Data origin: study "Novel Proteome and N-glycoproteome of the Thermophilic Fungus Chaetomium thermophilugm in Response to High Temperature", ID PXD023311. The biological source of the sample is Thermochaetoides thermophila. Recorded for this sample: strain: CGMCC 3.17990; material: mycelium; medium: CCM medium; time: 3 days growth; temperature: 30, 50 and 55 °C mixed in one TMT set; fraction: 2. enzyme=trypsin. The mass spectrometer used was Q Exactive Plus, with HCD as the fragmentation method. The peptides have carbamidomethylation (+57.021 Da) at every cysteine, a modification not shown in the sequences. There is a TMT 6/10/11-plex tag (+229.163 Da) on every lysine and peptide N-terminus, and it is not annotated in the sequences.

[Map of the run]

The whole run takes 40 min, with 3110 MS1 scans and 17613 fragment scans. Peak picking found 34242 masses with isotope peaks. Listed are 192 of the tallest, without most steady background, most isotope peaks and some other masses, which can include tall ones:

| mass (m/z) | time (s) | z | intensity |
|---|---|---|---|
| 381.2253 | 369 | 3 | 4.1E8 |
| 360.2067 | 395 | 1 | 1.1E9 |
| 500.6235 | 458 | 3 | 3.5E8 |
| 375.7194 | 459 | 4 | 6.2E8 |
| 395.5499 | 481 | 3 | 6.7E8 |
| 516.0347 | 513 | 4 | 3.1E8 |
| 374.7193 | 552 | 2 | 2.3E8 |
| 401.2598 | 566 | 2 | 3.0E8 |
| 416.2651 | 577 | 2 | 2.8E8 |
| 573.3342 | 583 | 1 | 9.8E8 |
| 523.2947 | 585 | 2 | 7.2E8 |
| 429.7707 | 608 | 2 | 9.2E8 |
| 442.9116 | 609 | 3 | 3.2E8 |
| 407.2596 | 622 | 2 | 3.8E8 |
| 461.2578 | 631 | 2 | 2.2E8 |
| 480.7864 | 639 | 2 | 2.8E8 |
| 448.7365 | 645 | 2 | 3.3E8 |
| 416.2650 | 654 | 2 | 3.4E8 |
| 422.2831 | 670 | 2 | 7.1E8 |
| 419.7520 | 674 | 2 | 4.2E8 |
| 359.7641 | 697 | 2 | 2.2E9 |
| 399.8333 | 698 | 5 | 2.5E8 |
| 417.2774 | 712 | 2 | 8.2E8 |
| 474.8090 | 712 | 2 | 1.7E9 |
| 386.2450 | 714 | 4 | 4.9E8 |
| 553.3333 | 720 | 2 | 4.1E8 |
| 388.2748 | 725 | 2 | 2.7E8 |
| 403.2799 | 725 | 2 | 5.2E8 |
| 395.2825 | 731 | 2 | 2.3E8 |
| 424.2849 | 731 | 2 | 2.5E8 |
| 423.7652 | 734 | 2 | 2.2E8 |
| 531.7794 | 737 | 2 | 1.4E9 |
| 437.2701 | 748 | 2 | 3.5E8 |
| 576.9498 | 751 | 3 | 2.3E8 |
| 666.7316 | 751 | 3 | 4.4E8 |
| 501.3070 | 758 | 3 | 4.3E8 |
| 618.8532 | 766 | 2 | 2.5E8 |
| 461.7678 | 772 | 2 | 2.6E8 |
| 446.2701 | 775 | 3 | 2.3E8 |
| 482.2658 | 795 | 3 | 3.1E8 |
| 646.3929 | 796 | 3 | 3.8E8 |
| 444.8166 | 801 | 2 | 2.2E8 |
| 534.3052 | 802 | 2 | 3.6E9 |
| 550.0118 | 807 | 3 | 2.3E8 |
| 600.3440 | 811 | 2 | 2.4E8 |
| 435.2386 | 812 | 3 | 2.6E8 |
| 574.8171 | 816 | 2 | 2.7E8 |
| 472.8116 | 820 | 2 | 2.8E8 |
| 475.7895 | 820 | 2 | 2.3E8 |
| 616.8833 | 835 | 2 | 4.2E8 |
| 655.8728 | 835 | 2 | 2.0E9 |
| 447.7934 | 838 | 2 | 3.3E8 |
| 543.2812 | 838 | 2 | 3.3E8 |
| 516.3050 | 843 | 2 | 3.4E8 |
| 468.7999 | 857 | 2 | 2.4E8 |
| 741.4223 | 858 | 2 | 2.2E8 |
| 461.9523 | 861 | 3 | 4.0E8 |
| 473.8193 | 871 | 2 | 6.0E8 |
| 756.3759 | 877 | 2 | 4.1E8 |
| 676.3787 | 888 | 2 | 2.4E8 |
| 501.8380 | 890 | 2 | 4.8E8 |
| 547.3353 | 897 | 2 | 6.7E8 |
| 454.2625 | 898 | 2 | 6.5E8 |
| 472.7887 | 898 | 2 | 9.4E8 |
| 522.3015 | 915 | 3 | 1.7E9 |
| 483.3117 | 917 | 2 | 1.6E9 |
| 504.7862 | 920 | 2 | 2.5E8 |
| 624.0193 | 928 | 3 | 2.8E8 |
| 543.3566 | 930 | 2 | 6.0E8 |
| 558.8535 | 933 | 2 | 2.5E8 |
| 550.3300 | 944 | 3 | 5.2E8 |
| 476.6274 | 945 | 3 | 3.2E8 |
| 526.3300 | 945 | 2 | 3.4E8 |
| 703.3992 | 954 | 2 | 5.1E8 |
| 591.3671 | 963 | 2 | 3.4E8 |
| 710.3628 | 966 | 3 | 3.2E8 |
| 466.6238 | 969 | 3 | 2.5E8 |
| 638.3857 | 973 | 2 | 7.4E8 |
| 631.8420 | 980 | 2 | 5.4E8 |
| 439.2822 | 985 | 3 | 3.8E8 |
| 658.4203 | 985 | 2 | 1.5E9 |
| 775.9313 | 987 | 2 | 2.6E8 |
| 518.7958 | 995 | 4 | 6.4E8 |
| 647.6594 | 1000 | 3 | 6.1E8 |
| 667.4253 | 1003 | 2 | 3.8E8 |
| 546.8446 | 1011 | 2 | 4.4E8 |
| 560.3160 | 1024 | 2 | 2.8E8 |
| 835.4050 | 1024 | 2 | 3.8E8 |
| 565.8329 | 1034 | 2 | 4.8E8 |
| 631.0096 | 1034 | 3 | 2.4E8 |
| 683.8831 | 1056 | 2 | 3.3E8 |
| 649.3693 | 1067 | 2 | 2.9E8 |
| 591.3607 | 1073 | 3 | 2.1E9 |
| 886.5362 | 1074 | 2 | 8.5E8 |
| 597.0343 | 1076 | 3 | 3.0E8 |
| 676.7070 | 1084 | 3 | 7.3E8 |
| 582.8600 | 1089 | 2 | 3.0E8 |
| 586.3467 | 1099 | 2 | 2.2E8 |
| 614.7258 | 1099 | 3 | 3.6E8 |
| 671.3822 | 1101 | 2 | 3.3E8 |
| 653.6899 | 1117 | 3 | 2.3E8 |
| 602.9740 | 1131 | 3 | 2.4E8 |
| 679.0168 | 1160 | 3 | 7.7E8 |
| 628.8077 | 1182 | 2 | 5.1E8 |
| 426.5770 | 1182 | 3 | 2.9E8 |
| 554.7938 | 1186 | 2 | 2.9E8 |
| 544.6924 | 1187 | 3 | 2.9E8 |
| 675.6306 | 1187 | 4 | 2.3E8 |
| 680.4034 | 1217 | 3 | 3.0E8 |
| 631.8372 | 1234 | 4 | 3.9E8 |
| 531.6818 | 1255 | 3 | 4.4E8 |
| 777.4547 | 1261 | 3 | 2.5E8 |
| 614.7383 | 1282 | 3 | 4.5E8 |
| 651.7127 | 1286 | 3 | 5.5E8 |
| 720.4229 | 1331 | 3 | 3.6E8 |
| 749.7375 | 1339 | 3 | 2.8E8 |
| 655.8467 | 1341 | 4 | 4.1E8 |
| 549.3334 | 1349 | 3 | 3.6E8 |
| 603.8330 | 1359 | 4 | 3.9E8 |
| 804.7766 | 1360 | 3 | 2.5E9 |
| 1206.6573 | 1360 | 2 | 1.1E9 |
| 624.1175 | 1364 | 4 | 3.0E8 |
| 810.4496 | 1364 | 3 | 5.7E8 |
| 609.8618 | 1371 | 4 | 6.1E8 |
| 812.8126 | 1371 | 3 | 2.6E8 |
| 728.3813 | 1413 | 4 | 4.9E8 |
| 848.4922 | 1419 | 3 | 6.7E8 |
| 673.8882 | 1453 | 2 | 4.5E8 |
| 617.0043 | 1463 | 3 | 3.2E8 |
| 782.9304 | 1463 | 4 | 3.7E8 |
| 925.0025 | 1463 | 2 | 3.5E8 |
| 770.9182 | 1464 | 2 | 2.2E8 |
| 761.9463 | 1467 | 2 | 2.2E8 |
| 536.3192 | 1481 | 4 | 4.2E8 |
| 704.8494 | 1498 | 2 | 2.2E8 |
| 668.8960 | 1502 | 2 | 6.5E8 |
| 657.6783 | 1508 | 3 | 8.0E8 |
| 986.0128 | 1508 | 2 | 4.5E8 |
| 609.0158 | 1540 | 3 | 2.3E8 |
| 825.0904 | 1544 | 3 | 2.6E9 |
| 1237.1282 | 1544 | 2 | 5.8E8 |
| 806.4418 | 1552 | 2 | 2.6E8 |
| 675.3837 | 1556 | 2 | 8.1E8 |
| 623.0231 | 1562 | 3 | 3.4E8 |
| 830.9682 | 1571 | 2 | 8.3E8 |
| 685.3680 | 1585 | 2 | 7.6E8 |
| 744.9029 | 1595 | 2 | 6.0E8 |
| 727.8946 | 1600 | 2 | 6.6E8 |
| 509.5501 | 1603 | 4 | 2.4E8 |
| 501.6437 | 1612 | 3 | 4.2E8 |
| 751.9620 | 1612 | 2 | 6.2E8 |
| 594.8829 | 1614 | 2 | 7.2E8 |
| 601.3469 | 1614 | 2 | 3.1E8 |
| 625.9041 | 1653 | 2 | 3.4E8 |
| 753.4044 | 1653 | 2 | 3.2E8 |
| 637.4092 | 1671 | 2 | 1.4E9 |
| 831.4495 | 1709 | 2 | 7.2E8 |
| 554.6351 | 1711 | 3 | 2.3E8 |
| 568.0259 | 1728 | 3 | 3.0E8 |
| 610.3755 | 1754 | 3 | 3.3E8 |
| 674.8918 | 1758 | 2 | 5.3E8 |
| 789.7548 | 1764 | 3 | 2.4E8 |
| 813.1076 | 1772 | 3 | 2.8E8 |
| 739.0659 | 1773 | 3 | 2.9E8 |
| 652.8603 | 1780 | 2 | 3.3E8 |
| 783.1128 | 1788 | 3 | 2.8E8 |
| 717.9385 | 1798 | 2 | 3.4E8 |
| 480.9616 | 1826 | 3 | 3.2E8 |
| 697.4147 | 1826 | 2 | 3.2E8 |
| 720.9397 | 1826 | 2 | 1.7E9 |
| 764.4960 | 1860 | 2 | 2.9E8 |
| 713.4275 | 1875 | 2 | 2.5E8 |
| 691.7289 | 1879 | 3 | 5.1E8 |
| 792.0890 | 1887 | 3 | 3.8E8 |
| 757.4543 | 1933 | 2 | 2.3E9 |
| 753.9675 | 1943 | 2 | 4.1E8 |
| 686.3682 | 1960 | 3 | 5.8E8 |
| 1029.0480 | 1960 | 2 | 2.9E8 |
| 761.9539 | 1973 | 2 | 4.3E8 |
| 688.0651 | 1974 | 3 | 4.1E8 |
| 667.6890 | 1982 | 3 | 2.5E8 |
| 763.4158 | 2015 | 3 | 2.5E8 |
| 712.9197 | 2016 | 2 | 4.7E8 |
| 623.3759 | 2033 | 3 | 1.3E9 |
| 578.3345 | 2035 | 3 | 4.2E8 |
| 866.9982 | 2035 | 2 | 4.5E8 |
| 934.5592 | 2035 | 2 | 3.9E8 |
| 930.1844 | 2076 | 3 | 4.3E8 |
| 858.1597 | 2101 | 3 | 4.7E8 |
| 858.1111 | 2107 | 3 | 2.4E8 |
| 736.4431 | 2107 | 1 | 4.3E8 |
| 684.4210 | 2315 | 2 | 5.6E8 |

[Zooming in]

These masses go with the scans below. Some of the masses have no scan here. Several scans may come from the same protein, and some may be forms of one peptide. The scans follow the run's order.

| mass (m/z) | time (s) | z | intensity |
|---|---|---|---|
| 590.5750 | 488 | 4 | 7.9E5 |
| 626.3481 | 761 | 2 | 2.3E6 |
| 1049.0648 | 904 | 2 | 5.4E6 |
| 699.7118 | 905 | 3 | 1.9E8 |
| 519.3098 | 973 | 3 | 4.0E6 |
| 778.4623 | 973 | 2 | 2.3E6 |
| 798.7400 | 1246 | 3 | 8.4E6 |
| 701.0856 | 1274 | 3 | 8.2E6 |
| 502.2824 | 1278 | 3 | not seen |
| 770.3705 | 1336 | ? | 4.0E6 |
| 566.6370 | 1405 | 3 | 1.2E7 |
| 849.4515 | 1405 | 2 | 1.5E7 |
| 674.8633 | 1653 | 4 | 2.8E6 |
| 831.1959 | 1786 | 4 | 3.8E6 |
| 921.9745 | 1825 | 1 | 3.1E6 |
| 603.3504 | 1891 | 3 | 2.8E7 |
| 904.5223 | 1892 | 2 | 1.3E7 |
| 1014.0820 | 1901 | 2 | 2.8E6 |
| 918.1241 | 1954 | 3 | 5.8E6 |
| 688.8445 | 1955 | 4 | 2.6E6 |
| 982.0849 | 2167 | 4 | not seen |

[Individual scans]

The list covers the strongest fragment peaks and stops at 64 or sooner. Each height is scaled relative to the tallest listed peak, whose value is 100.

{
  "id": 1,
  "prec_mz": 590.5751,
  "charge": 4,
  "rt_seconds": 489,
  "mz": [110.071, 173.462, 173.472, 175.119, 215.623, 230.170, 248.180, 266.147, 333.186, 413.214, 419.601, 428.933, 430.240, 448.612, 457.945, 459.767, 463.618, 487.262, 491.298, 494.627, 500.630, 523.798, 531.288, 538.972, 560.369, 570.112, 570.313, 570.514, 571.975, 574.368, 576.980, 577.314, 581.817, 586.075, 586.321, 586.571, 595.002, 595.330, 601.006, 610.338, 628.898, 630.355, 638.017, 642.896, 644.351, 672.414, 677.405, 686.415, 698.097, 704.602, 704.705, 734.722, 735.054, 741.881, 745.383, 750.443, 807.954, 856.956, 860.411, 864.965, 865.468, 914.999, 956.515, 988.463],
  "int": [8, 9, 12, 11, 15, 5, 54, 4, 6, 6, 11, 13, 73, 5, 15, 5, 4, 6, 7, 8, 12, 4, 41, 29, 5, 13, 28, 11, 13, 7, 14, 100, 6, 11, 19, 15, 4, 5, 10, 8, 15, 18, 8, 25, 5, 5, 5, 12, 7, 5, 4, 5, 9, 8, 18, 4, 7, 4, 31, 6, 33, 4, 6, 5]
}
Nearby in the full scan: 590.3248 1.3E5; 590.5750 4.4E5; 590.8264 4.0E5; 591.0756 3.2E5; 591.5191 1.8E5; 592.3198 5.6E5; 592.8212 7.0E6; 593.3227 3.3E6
Peak annotations: no assignments
Rank 1: not identified

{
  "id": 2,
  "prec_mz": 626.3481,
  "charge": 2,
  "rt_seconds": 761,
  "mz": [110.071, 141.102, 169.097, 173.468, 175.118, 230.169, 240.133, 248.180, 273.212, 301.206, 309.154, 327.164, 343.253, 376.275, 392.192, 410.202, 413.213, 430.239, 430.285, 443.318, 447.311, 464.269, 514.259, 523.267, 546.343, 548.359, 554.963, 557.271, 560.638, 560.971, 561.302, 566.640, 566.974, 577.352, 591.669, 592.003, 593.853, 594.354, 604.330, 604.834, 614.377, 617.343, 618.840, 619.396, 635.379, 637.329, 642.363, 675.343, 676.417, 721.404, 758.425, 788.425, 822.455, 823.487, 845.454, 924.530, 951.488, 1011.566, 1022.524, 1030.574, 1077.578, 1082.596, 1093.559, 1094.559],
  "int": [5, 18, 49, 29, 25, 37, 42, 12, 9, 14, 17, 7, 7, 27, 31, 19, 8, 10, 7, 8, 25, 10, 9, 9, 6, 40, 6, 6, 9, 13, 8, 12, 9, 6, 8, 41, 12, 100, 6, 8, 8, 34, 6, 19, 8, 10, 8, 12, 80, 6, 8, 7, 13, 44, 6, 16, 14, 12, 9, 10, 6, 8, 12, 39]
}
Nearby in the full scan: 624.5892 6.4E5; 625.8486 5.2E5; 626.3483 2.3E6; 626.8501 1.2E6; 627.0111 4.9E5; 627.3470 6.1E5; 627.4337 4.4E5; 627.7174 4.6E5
Peak annotations: {"175.118": "y_1", "430.239": "y_4", "675.343": "y_7", "788.425": "y_8", "951.488": "y_9", "301.206": "b_1", "464.269": "b_2", "577.352": "b_3", "721.404": "b_5", "822.455": "b_6", "1077.578": "b_9", "413.213": "y_4-NH3", "514.259": "y_5-NH3", "273.212": "a_1", "617.343": "p-H2O 2+", "230.169": "cleaved tag"}
Rank 1: AYIGSTPASR, secure, 99%
Protein: Uncharacterized protein (CTHT_0040020, G0S8R0, Chaetomium thermophilum)

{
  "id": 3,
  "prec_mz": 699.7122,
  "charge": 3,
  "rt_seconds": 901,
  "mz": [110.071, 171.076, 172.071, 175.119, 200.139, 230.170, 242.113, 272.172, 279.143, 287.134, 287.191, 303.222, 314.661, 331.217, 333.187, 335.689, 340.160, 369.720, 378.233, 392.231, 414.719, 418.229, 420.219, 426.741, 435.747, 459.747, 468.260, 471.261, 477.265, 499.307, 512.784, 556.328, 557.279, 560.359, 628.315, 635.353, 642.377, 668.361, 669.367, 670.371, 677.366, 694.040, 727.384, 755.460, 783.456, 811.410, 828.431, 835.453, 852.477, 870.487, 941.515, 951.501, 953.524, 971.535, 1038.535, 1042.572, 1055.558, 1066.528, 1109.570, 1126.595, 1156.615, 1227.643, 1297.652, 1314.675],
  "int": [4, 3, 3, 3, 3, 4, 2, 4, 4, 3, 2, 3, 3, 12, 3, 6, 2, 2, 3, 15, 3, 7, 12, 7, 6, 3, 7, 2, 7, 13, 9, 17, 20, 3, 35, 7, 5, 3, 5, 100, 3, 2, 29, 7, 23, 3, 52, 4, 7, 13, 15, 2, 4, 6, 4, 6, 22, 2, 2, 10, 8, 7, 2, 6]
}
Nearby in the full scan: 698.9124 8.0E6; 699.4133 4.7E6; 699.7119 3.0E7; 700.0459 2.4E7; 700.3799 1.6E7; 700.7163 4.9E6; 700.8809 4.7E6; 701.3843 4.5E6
Peak annotations: {"175.119": "y_1", "333.187": "y_3", "420.219": "y_4", "557.279": "y_5", "279.143": "y_5 2+", "628.315": "y_6", "314.661": "y_6 2+", "727.384": "y_7", "828.431": "y_8", "414.719": "y_8 2+", "941.515": "y_9", "471.261": "y_9 2+", "1055.558": "y_10", "1126.595": "y_11", "1227.643": "y_12", "1314.675": "y_13", "331.217": "b_1", "499.307": "b_3", "556.328": "b_4", "670.371": "b_5", "783.456": "b_6", "870.487": "b_7", "971.535": "b_8", "1042.572": "b_9", "1156.615": "b_10", "811.410": "y_8-NH3", "1038.535": "y_10-NH3", "1109.570": "y_11-NH3", "1297.652": "y_13-NH3", "852.477": "b_7-H2O", "953.524": "b_8-H2O", "303.222": "a_1", "642.377": "a_5", "755.460": "a_6", "694.040": "p-NH3 3+", "172.071": "int. GN", "287.134": "int. TAN", "340.160": "int. PAGN", "110.071": "imm H", "230.170": "cleaved tag"}
Rank 1: TPAGNISTANLTVAHSASR, secure, 99%
Protein: Inorganic pyrophosphatase (CTHT_0054290, G0SBP3, Chaetomium thermophilum)

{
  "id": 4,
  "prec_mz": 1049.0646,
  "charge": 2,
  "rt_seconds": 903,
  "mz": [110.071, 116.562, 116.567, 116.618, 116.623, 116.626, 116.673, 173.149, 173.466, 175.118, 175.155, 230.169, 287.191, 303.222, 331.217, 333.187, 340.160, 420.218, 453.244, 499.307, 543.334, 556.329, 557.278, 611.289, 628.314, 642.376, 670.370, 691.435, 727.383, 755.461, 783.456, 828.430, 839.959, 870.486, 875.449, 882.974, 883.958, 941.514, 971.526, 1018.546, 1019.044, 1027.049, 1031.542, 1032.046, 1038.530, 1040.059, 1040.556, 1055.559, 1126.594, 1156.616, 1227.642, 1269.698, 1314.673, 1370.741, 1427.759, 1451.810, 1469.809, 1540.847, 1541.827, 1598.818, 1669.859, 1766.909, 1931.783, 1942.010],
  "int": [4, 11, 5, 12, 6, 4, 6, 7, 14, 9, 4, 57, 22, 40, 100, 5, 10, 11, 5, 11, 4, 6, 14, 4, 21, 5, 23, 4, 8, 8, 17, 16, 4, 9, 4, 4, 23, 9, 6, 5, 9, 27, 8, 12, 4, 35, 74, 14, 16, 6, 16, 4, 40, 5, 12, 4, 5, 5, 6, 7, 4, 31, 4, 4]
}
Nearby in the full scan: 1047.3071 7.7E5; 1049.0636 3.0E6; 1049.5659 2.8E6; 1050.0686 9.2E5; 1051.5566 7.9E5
Same neutral mass as scan 3, at another charge and at about the same time. Recurring here: scan 3's y_6, y_7, y_8, y_9, y_10, y_11, y_12 and y_13.
Peak annotations: {"175.118": "y_1", "333.187": "y_3", "420.218": "y_4", "557.278": "y_5", "628.314": "y_6", "727.383": "y_7", "828.430": "y_8", "941.514": "y_9", "1055.559": "y_10", "1126.594": "y_11", "1227.642": "y_12", "1314.673": "y_13", "1427.759": "y_14", "1598.818": "y_16", "1669.859": "y_17", "1766.909": "y_18", "883.958": "y_18 2+", "331.217": "b_1", "499.307": "b_3", "556.329": "b_4", "670.370": "b_5", "783.456": "b_6", "870.486": "b_7", "971.526": "b_8", "1156.616": "b_10", "1269.698": "b_11", "1370.741": "b_12", "1469.809": "b_13", "1540.847": "b_14", "882.974": "b_16 2+", "611.289": "y_6-NH3", "1038.530": "y_10-NH3", "875.449": "y_18-NH3 2+", "1451.810": "b_13-H2O", "303.222": "a_1", "642.376": "a_5", "755.461": "a_6", "1040.059": "p-H2O 2+", "1040.556": "p-NH3 2+", "340.160": "int. PAGN", "453.244": "int. PAGNI", "110.071": "imm H", "230.169": "cleaved tag"}
Rank 1: TPAGNISTANLTVAHSASR, secure, 99%
Protein: Inorganic pyrophosphatase (CTHT_0054290, G0SBP3, Chaetomium thermophilum)

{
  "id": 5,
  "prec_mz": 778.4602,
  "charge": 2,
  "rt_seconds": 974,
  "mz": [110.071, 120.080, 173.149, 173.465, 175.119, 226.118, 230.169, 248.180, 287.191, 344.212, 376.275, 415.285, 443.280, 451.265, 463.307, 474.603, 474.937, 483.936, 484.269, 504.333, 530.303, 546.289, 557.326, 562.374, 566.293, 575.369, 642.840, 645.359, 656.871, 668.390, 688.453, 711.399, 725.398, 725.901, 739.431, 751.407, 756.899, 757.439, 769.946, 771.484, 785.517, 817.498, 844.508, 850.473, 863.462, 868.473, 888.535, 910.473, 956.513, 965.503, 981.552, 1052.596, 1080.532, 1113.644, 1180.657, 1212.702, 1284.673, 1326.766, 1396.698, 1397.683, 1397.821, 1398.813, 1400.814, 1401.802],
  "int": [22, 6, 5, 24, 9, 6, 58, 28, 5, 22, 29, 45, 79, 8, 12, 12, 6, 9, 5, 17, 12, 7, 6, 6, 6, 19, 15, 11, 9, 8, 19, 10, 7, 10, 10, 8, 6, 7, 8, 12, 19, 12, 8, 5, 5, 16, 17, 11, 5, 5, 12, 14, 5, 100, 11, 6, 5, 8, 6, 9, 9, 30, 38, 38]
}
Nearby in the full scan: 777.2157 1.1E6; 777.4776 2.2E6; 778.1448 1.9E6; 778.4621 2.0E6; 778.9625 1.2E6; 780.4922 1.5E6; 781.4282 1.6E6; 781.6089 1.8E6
Peak annotations: {"376.275": "y_1", "504.333": "y_2", "575.369": "y_3", "688.453": "y_4", "817.498": "y_5", "888.535": "y_6", "1113.644": "y_8", "557.326": "y_8 2+", "1212.702": "y_9", "287.191": "b_1", "344.212": "b_2", "443.280": "b_3", "668.390": "b_5", "739.431": "b_6", "868.473": "b_7", "981.552": "b_8", "1052.596": "b_9", "1180.657": "b_10", "415.285": "a_3", "769.946": "p-NH3 2+", "226.118": "int. PQ", "230.169": "cleaved tag"}
Rank 1: GGVPQAELAQK, secure, 99%
Protein: Synaptobrevin (CTHT_0070880, G0SFH8, Chaetomium thermophilum)

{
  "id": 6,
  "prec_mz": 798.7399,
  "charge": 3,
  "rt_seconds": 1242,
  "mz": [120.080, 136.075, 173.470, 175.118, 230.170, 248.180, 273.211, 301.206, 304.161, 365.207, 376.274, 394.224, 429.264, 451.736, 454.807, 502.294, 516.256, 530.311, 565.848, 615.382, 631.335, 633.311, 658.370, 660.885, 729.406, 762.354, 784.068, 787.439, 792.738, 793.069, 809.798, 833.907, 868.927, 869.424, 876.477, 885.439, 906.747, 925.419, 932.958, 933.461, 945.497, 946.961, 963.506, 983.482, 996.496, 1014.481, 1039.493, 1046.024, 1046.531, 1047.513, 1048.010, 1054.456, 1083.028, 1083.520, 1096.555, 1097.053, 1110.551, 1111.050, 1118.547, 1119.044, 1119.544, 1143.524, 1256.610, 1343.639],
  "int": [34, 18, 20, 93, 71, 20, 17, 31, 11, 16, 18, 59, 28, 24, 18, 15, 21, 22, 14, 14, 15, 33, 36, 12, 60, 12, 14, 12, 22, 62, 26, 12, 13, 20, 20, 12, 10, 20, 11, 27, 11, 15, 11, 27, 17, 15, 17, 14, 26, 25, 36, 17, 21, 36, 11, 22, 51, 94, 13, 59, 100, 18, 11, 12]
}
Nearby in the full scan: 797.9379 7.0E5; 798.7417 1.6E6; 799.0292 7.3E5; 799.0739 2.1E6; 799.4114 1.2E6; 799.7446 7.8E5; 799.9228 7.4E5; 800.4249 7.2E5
Peak annotations: {"175.118": "y_1", "304.161": "y_2", "502.294": "y_4", "631.335": "y_5", "787.439": "y_6", "394.224": "y_6 2+", "451.736": "y_7 2+", "516.256": "y_8 2+", "868.927": "y_15 2+", "932.958": "y_16 2+", "983.482": "y_17 2+", "1047.513": "y_18 2+", "301.206": "b_1", "429.264": "b_2", "530.311": "b_3", "658.370": "b_4", "729.406": "b_5", "876.477": "b_6", "963.506": "b_7", "946.961": "b_15 2+", "996.496": "b_16 2+", "1046.024": "b_17 2+", "1110.551": "b_18 2+", "885.439": "y_7-NH3", "1014.481": "y_8-NH3", "1143.524": "y_9-NH3", "1256.610": "y_10-NH3", "1343.639": "y_11-NH3", "945.497": "b_7-H2O", "273.211": "a_1", "792.738": "p-H2O 3+", "793.069": "p-NH3 3+", "120.080": "imm F", "230.170": "cleaved tag", "869.424": "y_15 2+ 13C", "1046.531": "b_17 2+ 13C", "1048.010": "y_18 2+ 13C", "1111.050": "b_18 2+ 13C"}
Rank 1: AQTQAFSASLEEDREVVER, secure, 99%
Protein: Synaptobrevin (CTHT_0070880, G0SFH8, Chaetomium thermophilum)

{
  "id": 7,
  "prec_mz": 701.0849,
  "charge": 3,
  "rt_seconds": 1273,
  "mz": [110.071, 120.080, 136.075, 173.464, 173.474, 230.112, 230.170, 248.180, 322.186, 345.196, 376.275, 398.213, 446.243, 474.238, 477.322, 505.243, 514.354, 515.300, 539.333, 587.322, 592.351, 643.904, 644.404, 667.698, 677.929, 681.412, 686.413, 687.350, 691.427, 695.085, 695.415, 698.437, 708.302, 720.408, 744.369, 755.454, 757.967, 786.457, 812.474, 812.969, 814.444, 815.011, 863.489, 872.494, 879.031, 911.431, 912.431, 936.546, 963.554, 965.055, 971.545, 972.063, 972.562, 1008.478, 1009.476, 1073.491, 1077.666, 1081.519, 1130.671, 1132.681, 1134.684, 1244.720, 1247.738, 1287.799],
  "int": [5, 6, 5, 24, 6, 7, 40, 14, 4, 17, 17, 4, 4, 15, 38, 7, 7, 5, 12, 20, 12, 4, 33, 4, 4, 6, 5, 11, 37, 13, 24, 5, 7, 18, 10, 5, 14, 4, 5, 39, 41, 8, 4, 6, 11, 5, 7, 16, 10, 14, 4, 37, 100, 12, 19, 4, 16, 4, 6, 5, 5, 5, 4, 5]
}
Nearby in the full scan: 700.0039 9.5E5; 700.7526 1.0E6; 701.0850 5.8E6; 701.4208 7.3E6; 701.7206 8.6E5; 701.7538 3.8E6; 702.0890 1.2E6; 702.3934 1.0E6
Peak annotations: {"376.275": "y_1", "477.322": "y_2", "592.351": "y_3", "720.408": "y_4", "1077.666": "y_5", "539.333": "y_5 2+", "1287.799": "y_7", "644.404": "y_7 2+", "757.967": "y_9 2+", "879.031": "y_11 2+", "345.196": "b_1", "474.238": "b_2", "587.322": "b_3", "814.444": "b_5", "691.427": "b_8 2+", "755.454": "b_9 2+", "812.969": "b_10 2+", "863.489": "b_11 2+", "446.243": "a_2", "786.457": "a_5", "695.085": "p-H2O 3+", "695.415": "p-NH3 3+", "230.170": "cleaved tag"}
Rank 1: DELLNPIKQDTK, secure, 99%
Protein: Inorganic pyrophosphatase (CTHT_0054290, G0SBP3, Chaetomium thermophilum)

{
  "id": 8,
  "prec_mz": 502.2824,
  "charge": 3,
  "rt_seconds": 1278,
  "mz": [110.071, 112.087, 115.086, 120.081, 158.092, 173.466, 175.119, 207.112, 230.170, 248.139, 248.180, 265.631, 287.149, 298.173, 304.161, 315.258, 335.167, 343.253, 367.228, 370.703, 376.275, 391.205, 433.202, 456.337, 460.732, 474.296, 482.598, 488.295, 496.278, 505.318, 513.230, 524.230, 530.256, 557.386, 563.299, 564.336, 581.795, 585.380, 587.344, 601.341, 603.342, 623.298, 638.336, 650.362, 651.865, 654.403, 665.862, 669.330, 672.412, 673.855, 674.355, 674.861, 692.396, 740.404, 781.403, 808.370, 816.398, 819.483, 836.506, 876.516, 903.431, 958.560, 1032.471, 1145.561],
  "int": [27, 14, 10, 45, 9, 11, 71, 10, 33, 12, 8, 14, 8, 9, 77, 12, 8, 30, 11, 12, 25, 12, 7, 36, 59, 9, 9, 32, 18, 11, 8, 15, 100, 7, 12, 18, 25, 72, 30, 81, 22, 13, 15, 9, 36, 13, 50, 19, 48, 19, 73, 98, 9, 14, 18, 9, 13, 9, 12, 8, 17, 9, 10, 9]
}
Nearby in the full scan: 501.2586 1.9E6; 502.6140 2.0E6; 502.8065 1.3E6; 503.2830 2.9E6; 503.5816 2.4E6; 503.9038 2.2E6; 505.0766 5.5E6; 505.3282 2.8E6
Peak annotations: {"175.119": "y_1", "304.161": "y_2", "433.202": "y_3", "530.256": "y_4", "265.631": "y_4 2+", "581.795": "y_9 2+", "343.253": "b_1", "488.295": "b_6 2+", "601.341": "b_8 2+", "665.862": "b_9 2+", "158.092": "y_1-NH3", "513.230": "y_4-NH3", "1145.561": "y_9-NH3", "958.560": "b_6-NH3", "315.258": "a_1", "496.278": "p-H2O 3+", "391.205": "int. SRF", "112.087": "imm R-NH3", "120.081": "imm F", "230.170": "cleaved tag"}
Rank 1: LESRFIPEER, favoured, 70%
Protein: Branched-chain-amino-acid aminotransferase (CTHT_0042870, G0SAN1, Chaetomium thermophilum), if the peptide is right

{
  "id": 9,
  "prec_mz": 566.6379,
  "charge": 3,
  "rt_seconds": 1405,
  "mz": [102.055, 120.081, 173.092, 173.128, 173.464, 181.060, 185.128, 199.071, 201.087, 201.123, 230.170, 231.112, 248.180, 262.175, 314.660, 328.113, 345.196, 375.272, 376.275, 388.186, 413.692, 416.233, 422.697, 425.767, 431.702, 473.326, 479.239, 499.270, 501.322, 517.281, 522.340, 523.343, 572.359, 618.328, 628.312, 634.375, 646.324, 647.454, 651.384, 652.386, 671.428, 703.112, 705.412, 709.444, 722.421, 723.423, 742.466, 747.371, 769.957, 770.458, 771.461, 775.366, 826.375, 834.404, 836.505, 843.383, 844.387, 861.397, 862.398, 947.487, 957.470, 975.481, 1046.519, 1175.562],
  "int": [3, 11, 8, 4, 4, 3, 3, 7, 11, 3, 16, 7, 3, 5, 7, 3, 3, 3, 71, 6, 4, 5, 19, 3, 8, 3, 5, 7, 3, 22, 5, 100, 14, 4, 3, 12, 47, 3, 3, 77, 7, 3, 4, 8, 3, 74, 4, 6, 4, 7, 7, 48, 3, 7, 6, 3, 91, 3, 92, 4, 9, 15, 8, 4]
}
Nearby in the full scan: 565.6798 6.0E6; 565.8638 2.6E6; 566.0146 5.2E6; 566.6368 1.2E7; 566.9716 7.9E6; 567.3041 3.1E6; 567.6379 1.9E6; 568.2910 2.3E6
Peak annotations: {"376.275": "y_1", "523.343": "y_2", "262.175": "y_2 2+", "652.386": "y_3", "723.423": "y_4", "836.505": "y_5", "345.196": "b_1", "416.233": "b_2", "517.281": "b_3", "646.324": "b_4", "775.366": "b_5", "862.398": "b_6", "975.481": "b_7", "1046.519": "b_8", "1175.562": "b_9", "634.375": "y_3-H2O", "705.412": "y_4-H2O", "499.270": "b_3-H2O", "628.312": "b_4-H2O", "844.387": "b_6-H2O", "957.470": "b_7-H2O", "618.328": "a_4", "747.371": "a_5", "834.404": "a_6", "947.487": "a_7", "173.092": "int. AT", "173.128": "int. SL-CO", "185.128": "int. LA", "201.087": "int. AE", "201.123": "int. SL", "102.055": "imm E", "120.081": "imm F", "230.170": "cleaved tag"}
Rank 1: DATEESLAEFK, secure, 99%
Protein: 3-keto-steroid reductase (CTHT_0040790, G0SA28, Chaetomium thermophilum)

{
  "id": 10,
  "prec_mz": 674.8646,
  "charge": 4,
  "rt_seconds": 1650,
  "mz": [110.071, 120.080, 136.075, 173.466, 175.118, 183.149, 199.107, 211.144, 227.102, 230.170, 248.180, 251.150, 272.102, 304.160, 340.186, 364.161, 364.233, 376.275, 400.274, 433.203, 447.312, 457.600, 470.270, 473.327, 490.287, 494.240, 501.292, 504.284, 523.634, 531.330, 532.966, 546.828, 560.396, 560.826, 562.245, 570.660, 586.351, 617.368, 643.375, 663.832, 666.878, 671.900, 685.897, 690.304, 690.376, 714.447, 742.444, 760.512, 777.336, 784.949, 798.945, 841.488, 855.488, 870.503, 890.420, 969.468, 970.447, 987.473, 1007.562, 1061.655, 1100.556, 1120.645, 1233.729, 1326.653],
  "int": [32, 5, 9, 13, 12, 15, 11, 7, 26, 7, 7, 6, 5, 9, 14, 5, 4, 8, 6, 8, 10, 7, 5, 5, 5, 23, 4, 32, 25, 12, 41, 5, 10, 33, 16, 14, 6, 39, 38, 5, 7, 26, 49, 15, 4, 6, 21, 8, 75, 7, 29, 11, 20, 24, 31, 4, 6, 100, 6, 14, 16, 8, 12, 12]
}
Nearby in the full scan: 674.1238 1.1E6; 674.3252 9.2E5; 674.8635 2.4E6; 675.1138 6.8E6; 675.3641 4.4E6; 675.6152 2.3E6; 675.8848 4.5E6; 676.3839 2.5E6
Peak annotations: {"175.118": "y_1", "304.160": "y_2", "433.203": "y_3", "562.245": "y_4", "690.304": "y_5", "777.336": "y_6", "890.420": "y_7", "987.473": "y_8", "494.240": "y_8 2+", "1100.556": "y_9", "1326.653": "y_11", "663.832": "y_11 2+", "400.274": "b_2", "586.351": "b_3", "643.375": "b_4", "742.444": "b_5", "870.503": "b_6", "1007.562": "b_7", "504.284": "b_7 2+", "1120.645": "b_8", "560.826": "b_8 2+", "1233.729": "b_9", "617.368": "b_9 2+", "685.897": "b_10 2+", "457.600": "b_10 3+", "798.945": "b_12 2+", "532.966": "b_12 3+", "855.488": "b_13 2+", "570.660": "b_13 3+", "969.468": "y_8-H2O", "970.447": "y_8-NH3", "714.447": "a_5", "183.149": "int. LP-CO", "199.107": "int. PE-CO", "211.144": "int. LP", "227.102": "int. PE", "251.150": "int. HL", "340.186": "int. PEL", "364.161": "int. HPE", "364.233": "int. HLL", "501.292": "int. HLLH", "110.071": "imm H", "230.170": "cleaved tag"}
Rank 1: GIWGVQHLLHPELPLSQEEER, secure, 99%
Protein: Phytanoyl-CoA dioxygenase family protein (CTHT_0043100, G0SAQ3, Chaetomium thermophilum)

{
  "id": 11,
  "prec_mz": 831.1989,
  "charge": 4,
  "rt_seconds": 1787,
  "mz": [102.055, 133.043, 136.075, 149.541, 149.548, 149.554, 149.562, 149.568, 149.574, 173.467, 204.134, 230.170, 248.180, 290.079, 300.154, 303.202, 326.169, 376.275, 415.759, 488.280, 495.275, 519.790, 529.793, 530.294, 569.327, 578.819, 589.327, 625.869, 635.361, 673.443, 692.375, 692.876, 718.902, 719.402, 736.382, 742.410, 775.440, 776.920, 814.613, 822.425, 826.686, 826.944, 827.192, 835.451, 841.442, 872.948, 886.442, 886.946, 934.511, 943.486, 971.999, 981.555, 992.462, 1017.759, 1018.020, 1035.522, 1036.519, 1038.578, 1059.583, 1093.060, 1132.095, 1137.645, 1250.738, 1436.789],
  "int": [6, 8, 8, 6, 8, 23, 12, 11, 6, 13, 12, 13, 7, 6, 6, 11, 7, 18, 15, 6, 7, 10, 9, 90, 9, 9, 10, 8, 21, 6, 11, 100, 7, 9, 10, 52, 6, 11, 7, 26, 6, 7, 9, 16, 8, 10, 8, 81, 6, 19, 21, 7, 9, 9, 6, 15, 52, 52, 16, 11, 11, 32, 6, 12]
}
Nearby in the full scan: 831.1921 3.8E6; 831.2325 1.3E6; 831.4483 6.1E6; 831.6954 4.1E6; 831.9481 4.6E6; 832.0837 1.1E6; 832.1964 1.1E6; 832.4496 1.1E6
Peak annotations: no assignments
Rank 1: no confident match

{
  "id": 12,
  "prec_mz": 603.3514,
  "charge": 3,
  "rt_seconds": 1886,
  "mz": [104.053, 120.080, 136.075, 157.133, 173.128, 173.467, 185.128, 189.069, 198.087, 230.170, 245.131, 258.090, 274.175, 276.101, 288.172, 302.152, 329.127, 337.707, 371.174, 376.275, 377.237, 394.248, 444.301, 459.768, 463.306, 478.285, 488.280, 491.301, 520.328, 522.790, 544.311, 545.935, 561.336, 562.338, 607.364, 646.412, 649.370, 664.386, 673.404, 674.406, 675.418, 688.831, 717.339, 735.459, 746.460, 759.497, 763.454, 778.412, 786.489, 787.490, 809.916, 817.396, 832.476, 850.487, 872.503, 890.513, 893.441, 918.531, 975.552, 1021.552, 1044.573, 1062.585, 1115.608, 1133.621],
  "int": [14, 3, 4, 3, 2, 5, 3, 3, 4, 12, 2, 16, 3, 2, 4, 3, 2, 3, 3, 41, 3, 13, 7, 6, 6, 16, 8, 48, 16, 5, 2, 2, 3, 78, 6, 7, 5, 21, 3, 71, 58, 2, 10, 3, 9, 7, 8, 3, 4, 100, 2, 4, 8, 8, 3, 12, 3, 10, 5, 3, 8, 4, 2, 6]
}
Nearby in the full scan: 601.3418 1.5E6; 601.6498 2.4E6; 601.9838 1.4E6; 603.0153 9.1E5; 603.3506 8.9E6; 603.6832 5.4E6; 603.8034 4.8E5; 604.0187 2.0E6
Peak annotations: {"376.275": "y_1", "491.301": "y_2", "562.338": "y_3", "675.418": "y_4", "746.460": "y_5", "890.513": "y_7", "1021.552": "y_8", "377.237": "b_1", "478.285": "b_2", "674.406": "b_4", "787.490": "b_5", "918.531": "b_6", "975.552": "b_7", "1062.585": "b_8", "1133.621": "b_9", "872.503": "y_7-H2O", "1044.573": "b_8-H2O", "1115.608": "b_9-H2O", "646.412": "a_4", "759.497": "a_5", "157.133": "int. AL-CO", "185.128": "int. AL", "189.069": "int. MG", "245.131": "int. LM", "258.090": "int. MGS-H2O", "276.101": "int. MGS", "302.152": "int. LMG", "104.053": "imm M", "120.080": "imm F", "230.170": "cleaved tag"}
Rank 1: FTPVLMGSALADK, secure, 99%
Protein: Elongation factor G, mitochondrial (MEF1, G0SBX5, Chaetomium thermophilum)

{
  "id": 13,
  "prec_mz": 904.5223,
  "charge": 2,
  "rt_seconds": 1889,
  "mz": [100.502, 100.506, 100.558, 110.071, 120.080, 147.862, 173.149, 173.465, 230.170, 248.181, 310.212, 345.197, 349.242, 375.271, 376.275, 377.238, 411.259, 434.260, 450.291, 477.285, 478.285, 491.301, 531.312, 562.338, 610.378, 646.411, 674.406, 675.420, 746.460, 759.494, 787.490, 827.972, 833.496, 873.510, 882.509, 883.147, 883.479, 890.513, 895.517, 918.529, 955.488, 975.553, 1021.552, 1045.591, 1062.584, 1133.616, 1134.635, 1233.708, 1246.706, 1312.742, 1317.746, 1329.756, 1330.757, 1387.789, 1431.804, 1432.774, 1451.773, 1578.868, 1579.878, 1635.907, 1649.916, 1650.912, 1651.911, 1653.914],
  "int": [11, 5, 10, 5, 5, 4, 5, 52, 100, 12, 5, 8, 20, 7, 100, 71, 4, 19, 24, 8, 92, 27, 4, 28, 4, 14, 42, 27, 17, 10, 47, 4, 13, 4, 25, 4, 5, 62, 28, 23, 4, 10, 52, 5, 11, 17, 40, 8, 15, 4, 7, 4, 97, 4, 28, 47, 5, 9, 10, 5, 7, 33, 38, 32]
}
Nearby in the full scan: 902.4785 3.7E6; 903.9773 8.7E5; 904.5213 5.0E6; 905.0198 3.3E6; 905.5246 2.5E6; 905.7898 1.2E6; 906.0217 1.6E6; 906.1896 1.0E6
The same neutral mass as scan 12, in a different charge state and at about the same time. The peaks in common include scan 12's b_9, y_1, y_2, y_3, y_4, y_5, y_7 and y_8.
Peak annotations: {"376.275": "y_1", "491.301": "y_2", "562.338": "y_3", "675.420": "y_4", "746.460": "y_5", "833.496": "y_6", "890.513": "y_7", "1021.552": "y_8", "1134.635": "y_9", "1233.708": "y_10", "1330.757": "y_11", "1431.804": "y_12", "377.238": "b_1", "478.285": "b_2", "674.406": "b_4", "787.490": "b_5", "918.529": "b_6", "975.553": "b_7", "1062.584": "b_8", "1133.616": "b_9", "1246.706": "b_10", "1317.746": "b_11", "1432.774": "b_12", "1312.742": "y_11-H2O", "349.242": "a_1", "450.291": "a_2", "646.411": "a_4", "759.494": "a_5", "895.517": "p-H2O 2+", "310.212": "int. PVL", "411.259": "int. TPVL", "120.080": "imm F", "230.170": "cleaved tag"}
Rank 1: FTPVLMGSALADK, secure, 99%
Protein: Elongation factor G, mitochondrial (MEF1, G0SBX5, Chaetomium thermophilum)

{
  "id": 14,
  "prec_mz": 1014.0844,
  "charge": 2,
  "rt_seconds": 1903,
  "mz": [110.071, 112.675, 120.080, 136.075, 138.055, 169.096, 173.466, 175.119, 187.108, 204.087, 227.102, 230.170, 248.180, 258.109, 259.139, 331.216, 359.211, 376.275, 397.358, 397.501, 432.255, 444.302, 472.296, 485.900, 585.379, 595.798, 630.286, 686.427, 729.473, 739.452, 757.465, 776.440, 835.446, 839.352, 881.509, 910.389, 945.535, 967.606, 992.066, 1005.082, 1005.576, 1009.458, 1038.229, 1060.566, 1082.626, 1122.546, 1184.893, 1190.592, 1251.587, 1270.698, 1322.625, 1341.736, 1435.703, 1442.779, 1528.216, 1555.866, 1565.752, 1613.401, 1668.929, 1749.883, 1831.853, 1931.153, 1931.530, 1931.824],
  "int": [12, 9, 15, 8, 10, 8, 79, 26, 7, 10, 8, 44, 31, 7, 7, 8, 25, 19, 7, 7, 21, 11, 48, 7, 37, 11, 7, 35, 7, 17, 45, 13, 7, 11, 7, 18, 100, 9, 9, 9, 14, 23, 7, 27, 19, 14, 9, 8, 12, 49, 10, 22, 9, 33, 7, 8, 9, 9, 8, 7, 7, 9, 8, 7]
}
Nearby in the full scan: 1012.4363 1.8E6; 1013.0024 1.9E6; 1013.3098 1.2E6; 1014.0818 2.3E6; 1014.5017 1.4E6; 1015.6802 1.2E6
Peak annotations: {"175.119": "y_1", "432.255": "y_4", "945.535": "y_9", "1060.566": "y_10", "1270.698": "y_12", "1341.736": "y_13", "1442.779": "y_14", "1555.866": "y_15", "359.211": "b_1", "472.296": "b_2", "585.379": "b_3", "686.427": "b_4", "757.465": "b_5", "967.606": "b_7", "1082.626": "b_8", "259.139": "y_2-NH3", "739.452": "b_5-H2O", "331.216": "a_1", "444.302": "a_2", "729.473": "a_5", "1005.082": "p-H2O 2+", "1005.576": "p-NH3 2+", "169.096": "int. AP", "230.170": "cleaved tag"}
Rank 1: ELITAPLDGTILEGVTR, secure, 99%
Protein: Branched-chain-amino-acid aminotransferase (CTHT_0042870, G0SAN1, Chaetomium thermophilum)

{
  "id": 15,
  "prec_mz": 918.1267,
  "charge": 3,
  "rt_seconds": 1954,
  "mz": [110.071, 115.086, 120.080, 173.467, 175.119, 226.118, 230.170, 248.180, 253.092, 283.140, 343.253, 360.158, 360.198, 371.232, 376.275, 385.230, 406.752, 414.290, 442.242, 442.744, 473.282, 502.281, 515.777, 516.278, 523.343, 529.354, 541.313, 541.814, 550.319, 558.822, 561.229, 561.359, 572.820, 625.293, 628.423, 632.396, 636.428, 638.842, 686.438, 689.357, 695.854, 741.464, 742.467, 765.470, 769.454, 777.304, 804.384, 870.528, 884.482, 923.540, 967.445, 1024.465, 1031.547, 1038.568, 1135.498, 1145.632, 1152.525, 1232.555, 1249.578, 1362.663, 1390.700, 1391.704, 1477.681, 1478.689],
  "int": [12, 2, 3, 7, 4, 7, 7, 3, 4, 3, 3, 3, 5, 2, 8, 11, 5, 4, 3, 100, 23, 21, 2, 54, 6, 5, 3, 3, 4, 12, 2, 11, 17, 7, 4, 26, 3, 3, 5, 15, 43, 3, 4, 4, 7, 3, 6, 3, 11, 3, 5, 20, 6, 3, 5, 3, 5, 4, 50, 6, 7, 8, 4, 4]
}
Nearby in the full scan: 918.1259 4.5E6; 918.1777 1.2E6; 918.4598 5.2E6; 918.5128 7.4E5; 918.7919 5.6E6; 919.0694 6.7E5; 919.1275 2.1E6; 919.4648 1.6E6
Peak annotations: {"175.119": "y_1", "360.198": "y_3", "473.282": "y_4", "689.357": "y_6", "804.384": "y_7", "967.445": "y_8", "1024.465": "y_9", "1152.525": "y_10", "1249.578": "y_11", "625.293": "y_11 2+", "1362.663": "y_12", "1477.681": "y_13", "343.253": "b_1", "414.290": "b_2", "561.359": "b_3", "632.396": "b_4", "769.454": "b_5", "385.230": "b_5 2+", "884.482": "b_6", "442.744": "b_6 2+", "1031.547": "b_7", "516.278": "b_7 2+", "572.820": "b_8 2+", "1390.700": "b_10", "695.854": "b_10 2+", "1135.498": "y_10-NH3", "1232.555": "y_11-NH3", "741.464": "a_5", "226.118": "int. PQ", "253.092": "int. HD", "283.140": "int. PQG", "360.158": "int. IMD", "561.229": "int. PQGYD", "110.071": "imm H", "120.080": "imm F", "230.170": "cleaved tag", "1391.704": "b_10 13C", "1478.689": "y_13 13C"}
Rank 1: IAFAHDFIMDLPQGYDTDIGQR, secure, 99%
Protein: Uncharacterized protein (CTHT_0072760, G0SG01, Chaetomium thermophilum)

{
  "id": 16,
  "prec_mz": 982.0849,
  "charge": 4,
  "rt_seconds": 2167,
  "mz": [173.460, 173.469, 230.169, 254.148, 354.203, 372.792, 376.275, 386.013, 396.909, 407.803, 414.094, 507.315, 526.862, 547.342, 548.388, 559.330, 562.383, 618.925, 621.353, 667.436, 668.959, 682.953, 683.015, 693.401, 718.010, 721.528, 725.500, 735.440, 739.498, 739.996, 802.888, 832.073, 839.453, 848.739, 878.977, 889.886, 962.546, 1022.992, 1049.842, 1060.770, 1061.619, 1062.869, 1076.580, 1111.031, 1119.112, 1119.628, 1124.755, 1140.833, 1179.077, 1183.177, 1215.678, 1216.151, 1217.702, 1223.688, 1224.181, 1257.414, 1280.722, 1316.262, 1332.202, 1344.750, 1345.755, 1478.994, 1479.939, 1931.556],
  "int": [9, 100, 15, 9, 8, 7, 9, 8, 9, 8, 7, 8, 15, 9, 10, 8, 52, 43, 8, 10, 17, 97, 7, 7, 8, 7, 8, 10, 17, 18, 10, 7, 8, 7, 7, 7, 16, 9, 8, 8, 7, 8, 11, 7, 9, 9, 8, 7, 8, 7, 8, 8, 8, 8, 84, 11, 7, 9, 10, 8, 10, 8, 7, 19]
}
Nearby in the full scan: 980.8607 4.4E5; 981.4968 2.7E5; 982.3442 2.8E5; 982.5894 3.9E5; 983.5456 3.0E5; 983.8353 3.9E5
Peak annotations: {"376.275": "y_1", "507.315": "y_2", "621.353": "y_3", "962.546": "y_6", "1061.619": "y_7", "1217.702": "y_9", "1119.112": "y_16 2+", "1224.181": "y_18 2+", "1280.722": "y_19 2+", "1344.750": "y_20 2+", "526.862": "b_6 2+", "562.383": "b_7 2+", "618.925": "b_8 2+", "682.953": "b_9 2+", "739.498": "b_10 2+", "1215.678": "y_18-NH3 2+", "230.169": "cleaved tag", "739.996": "b_10 2+ 13C"}
Rank 1: LKIPAAAIQIPIGAEKEFEGVVDIINMK isolated at M+1, probable, 90%
Protein: Elongation factor G, mitochondrial (MEF1, G0SBX5, Chaetomium thermophilum)

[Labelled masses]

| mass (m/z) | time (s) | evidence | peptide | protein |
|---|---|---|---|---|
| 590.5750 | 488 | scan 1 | unknown | - |
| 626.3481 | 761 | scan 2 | AYIGSTPASR | Uncharacterized protein (G0S8R0) |
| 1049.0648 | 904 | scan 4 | TPAGNISTANLTVAHSASR | Inorganic pyrophosphatase (G0SBP3) |
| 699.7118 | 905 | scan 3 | TPAGNISTANLTVAHSASR | Inorganic pyrophosphatase (G0SBP3) |
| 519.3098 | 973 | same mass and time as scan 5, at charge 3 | GGVPQAELAQK | Synaptobrevin (G0SFH8) |
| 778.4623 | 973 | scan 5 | GGVPQAELAQK | Synaptobrevin (G0SFH8) |
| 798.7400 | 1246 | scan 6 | AQTQAFSASLEEDREVVER | Synaptobrevin (G0SFH8) |
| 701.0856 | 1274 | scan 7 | DELLNPIKQDTK | Inorganic pyrophosphatase (G0SBP3) |
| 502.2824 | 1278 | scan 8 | LESRFIPEER (uncertain) | Branched-chain-amino-acid aminotransferase (G0SAN1), if the peptide is right |
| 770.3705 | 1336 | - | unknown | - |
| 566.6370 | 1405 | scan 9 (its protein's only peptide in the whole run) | DATEESLAEFK | 3-keto-steroid reductase (G0SA28) (rests on one peptide) |
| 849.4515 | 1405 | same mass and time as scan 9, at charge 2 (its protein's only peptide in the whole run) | DATEESLAEFK | 3-keto-steroid reductase (G0SA28) (rests on one peptide) |
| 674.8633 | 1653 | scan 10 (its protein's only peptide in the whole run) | GIWGVQHLLHPELPLSQEEER | Phytanoyl-CoA dioxygenase family protein (G0SAQ3) (rests on one peptide) |
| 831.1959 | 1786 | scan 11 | unknown | - |
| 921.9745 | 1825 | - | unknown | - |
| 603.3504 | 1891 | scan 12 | FTPVLMGSALADK | MEF1 |
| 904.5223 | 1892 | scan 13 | FTPVLMGSALADK | MEF1 |
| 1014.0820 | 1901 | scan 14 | ELITAPLDGTILEGVTR | Branched-chain-amino-acid aminotransferase (G0SAN1) |
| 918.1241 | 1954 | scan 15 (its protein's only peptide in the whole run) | IAFAHDFIMDLPQGYDTDIGQR | Uncharacterized protein (G0SG01) (rests on one peptide) |
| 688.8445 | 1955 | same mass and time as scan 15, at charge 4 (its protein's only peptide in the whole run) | IAFAHDFIMDLPQGYDTDIGQR | Uncharacterized protein (G0SG01) (rests on one peptide) |
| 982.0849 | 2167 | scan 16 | LKIPAAAIQIPIGAEKEFEGVVDIINMK isolated at M+1 | MEF1 |

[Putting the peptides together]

- Scans 3, 4 and 7: 2 peptides of Inorganic pyrophosphatase (CTHT_0054290, G0SBP3, Chaetomium thermophilum). These scans cover residues 161-172 and 333-351 of its 386 residues.
- Scans 5 and 6: 2 peptides of Synaptobrevin (CTHT_0070880, G0SFH8, Chaetomium thermophilum). These scans cover residues 99-109 and 289-307 of its 367 residues.
- Scans 12, 13 and 16: 2 peptides of Elongation factor G, mitochondrial (MEF1, G0SBX5, Chaetomium thermophilum). These scans cover residues 749-776 and 848-860 of its 1292 residues.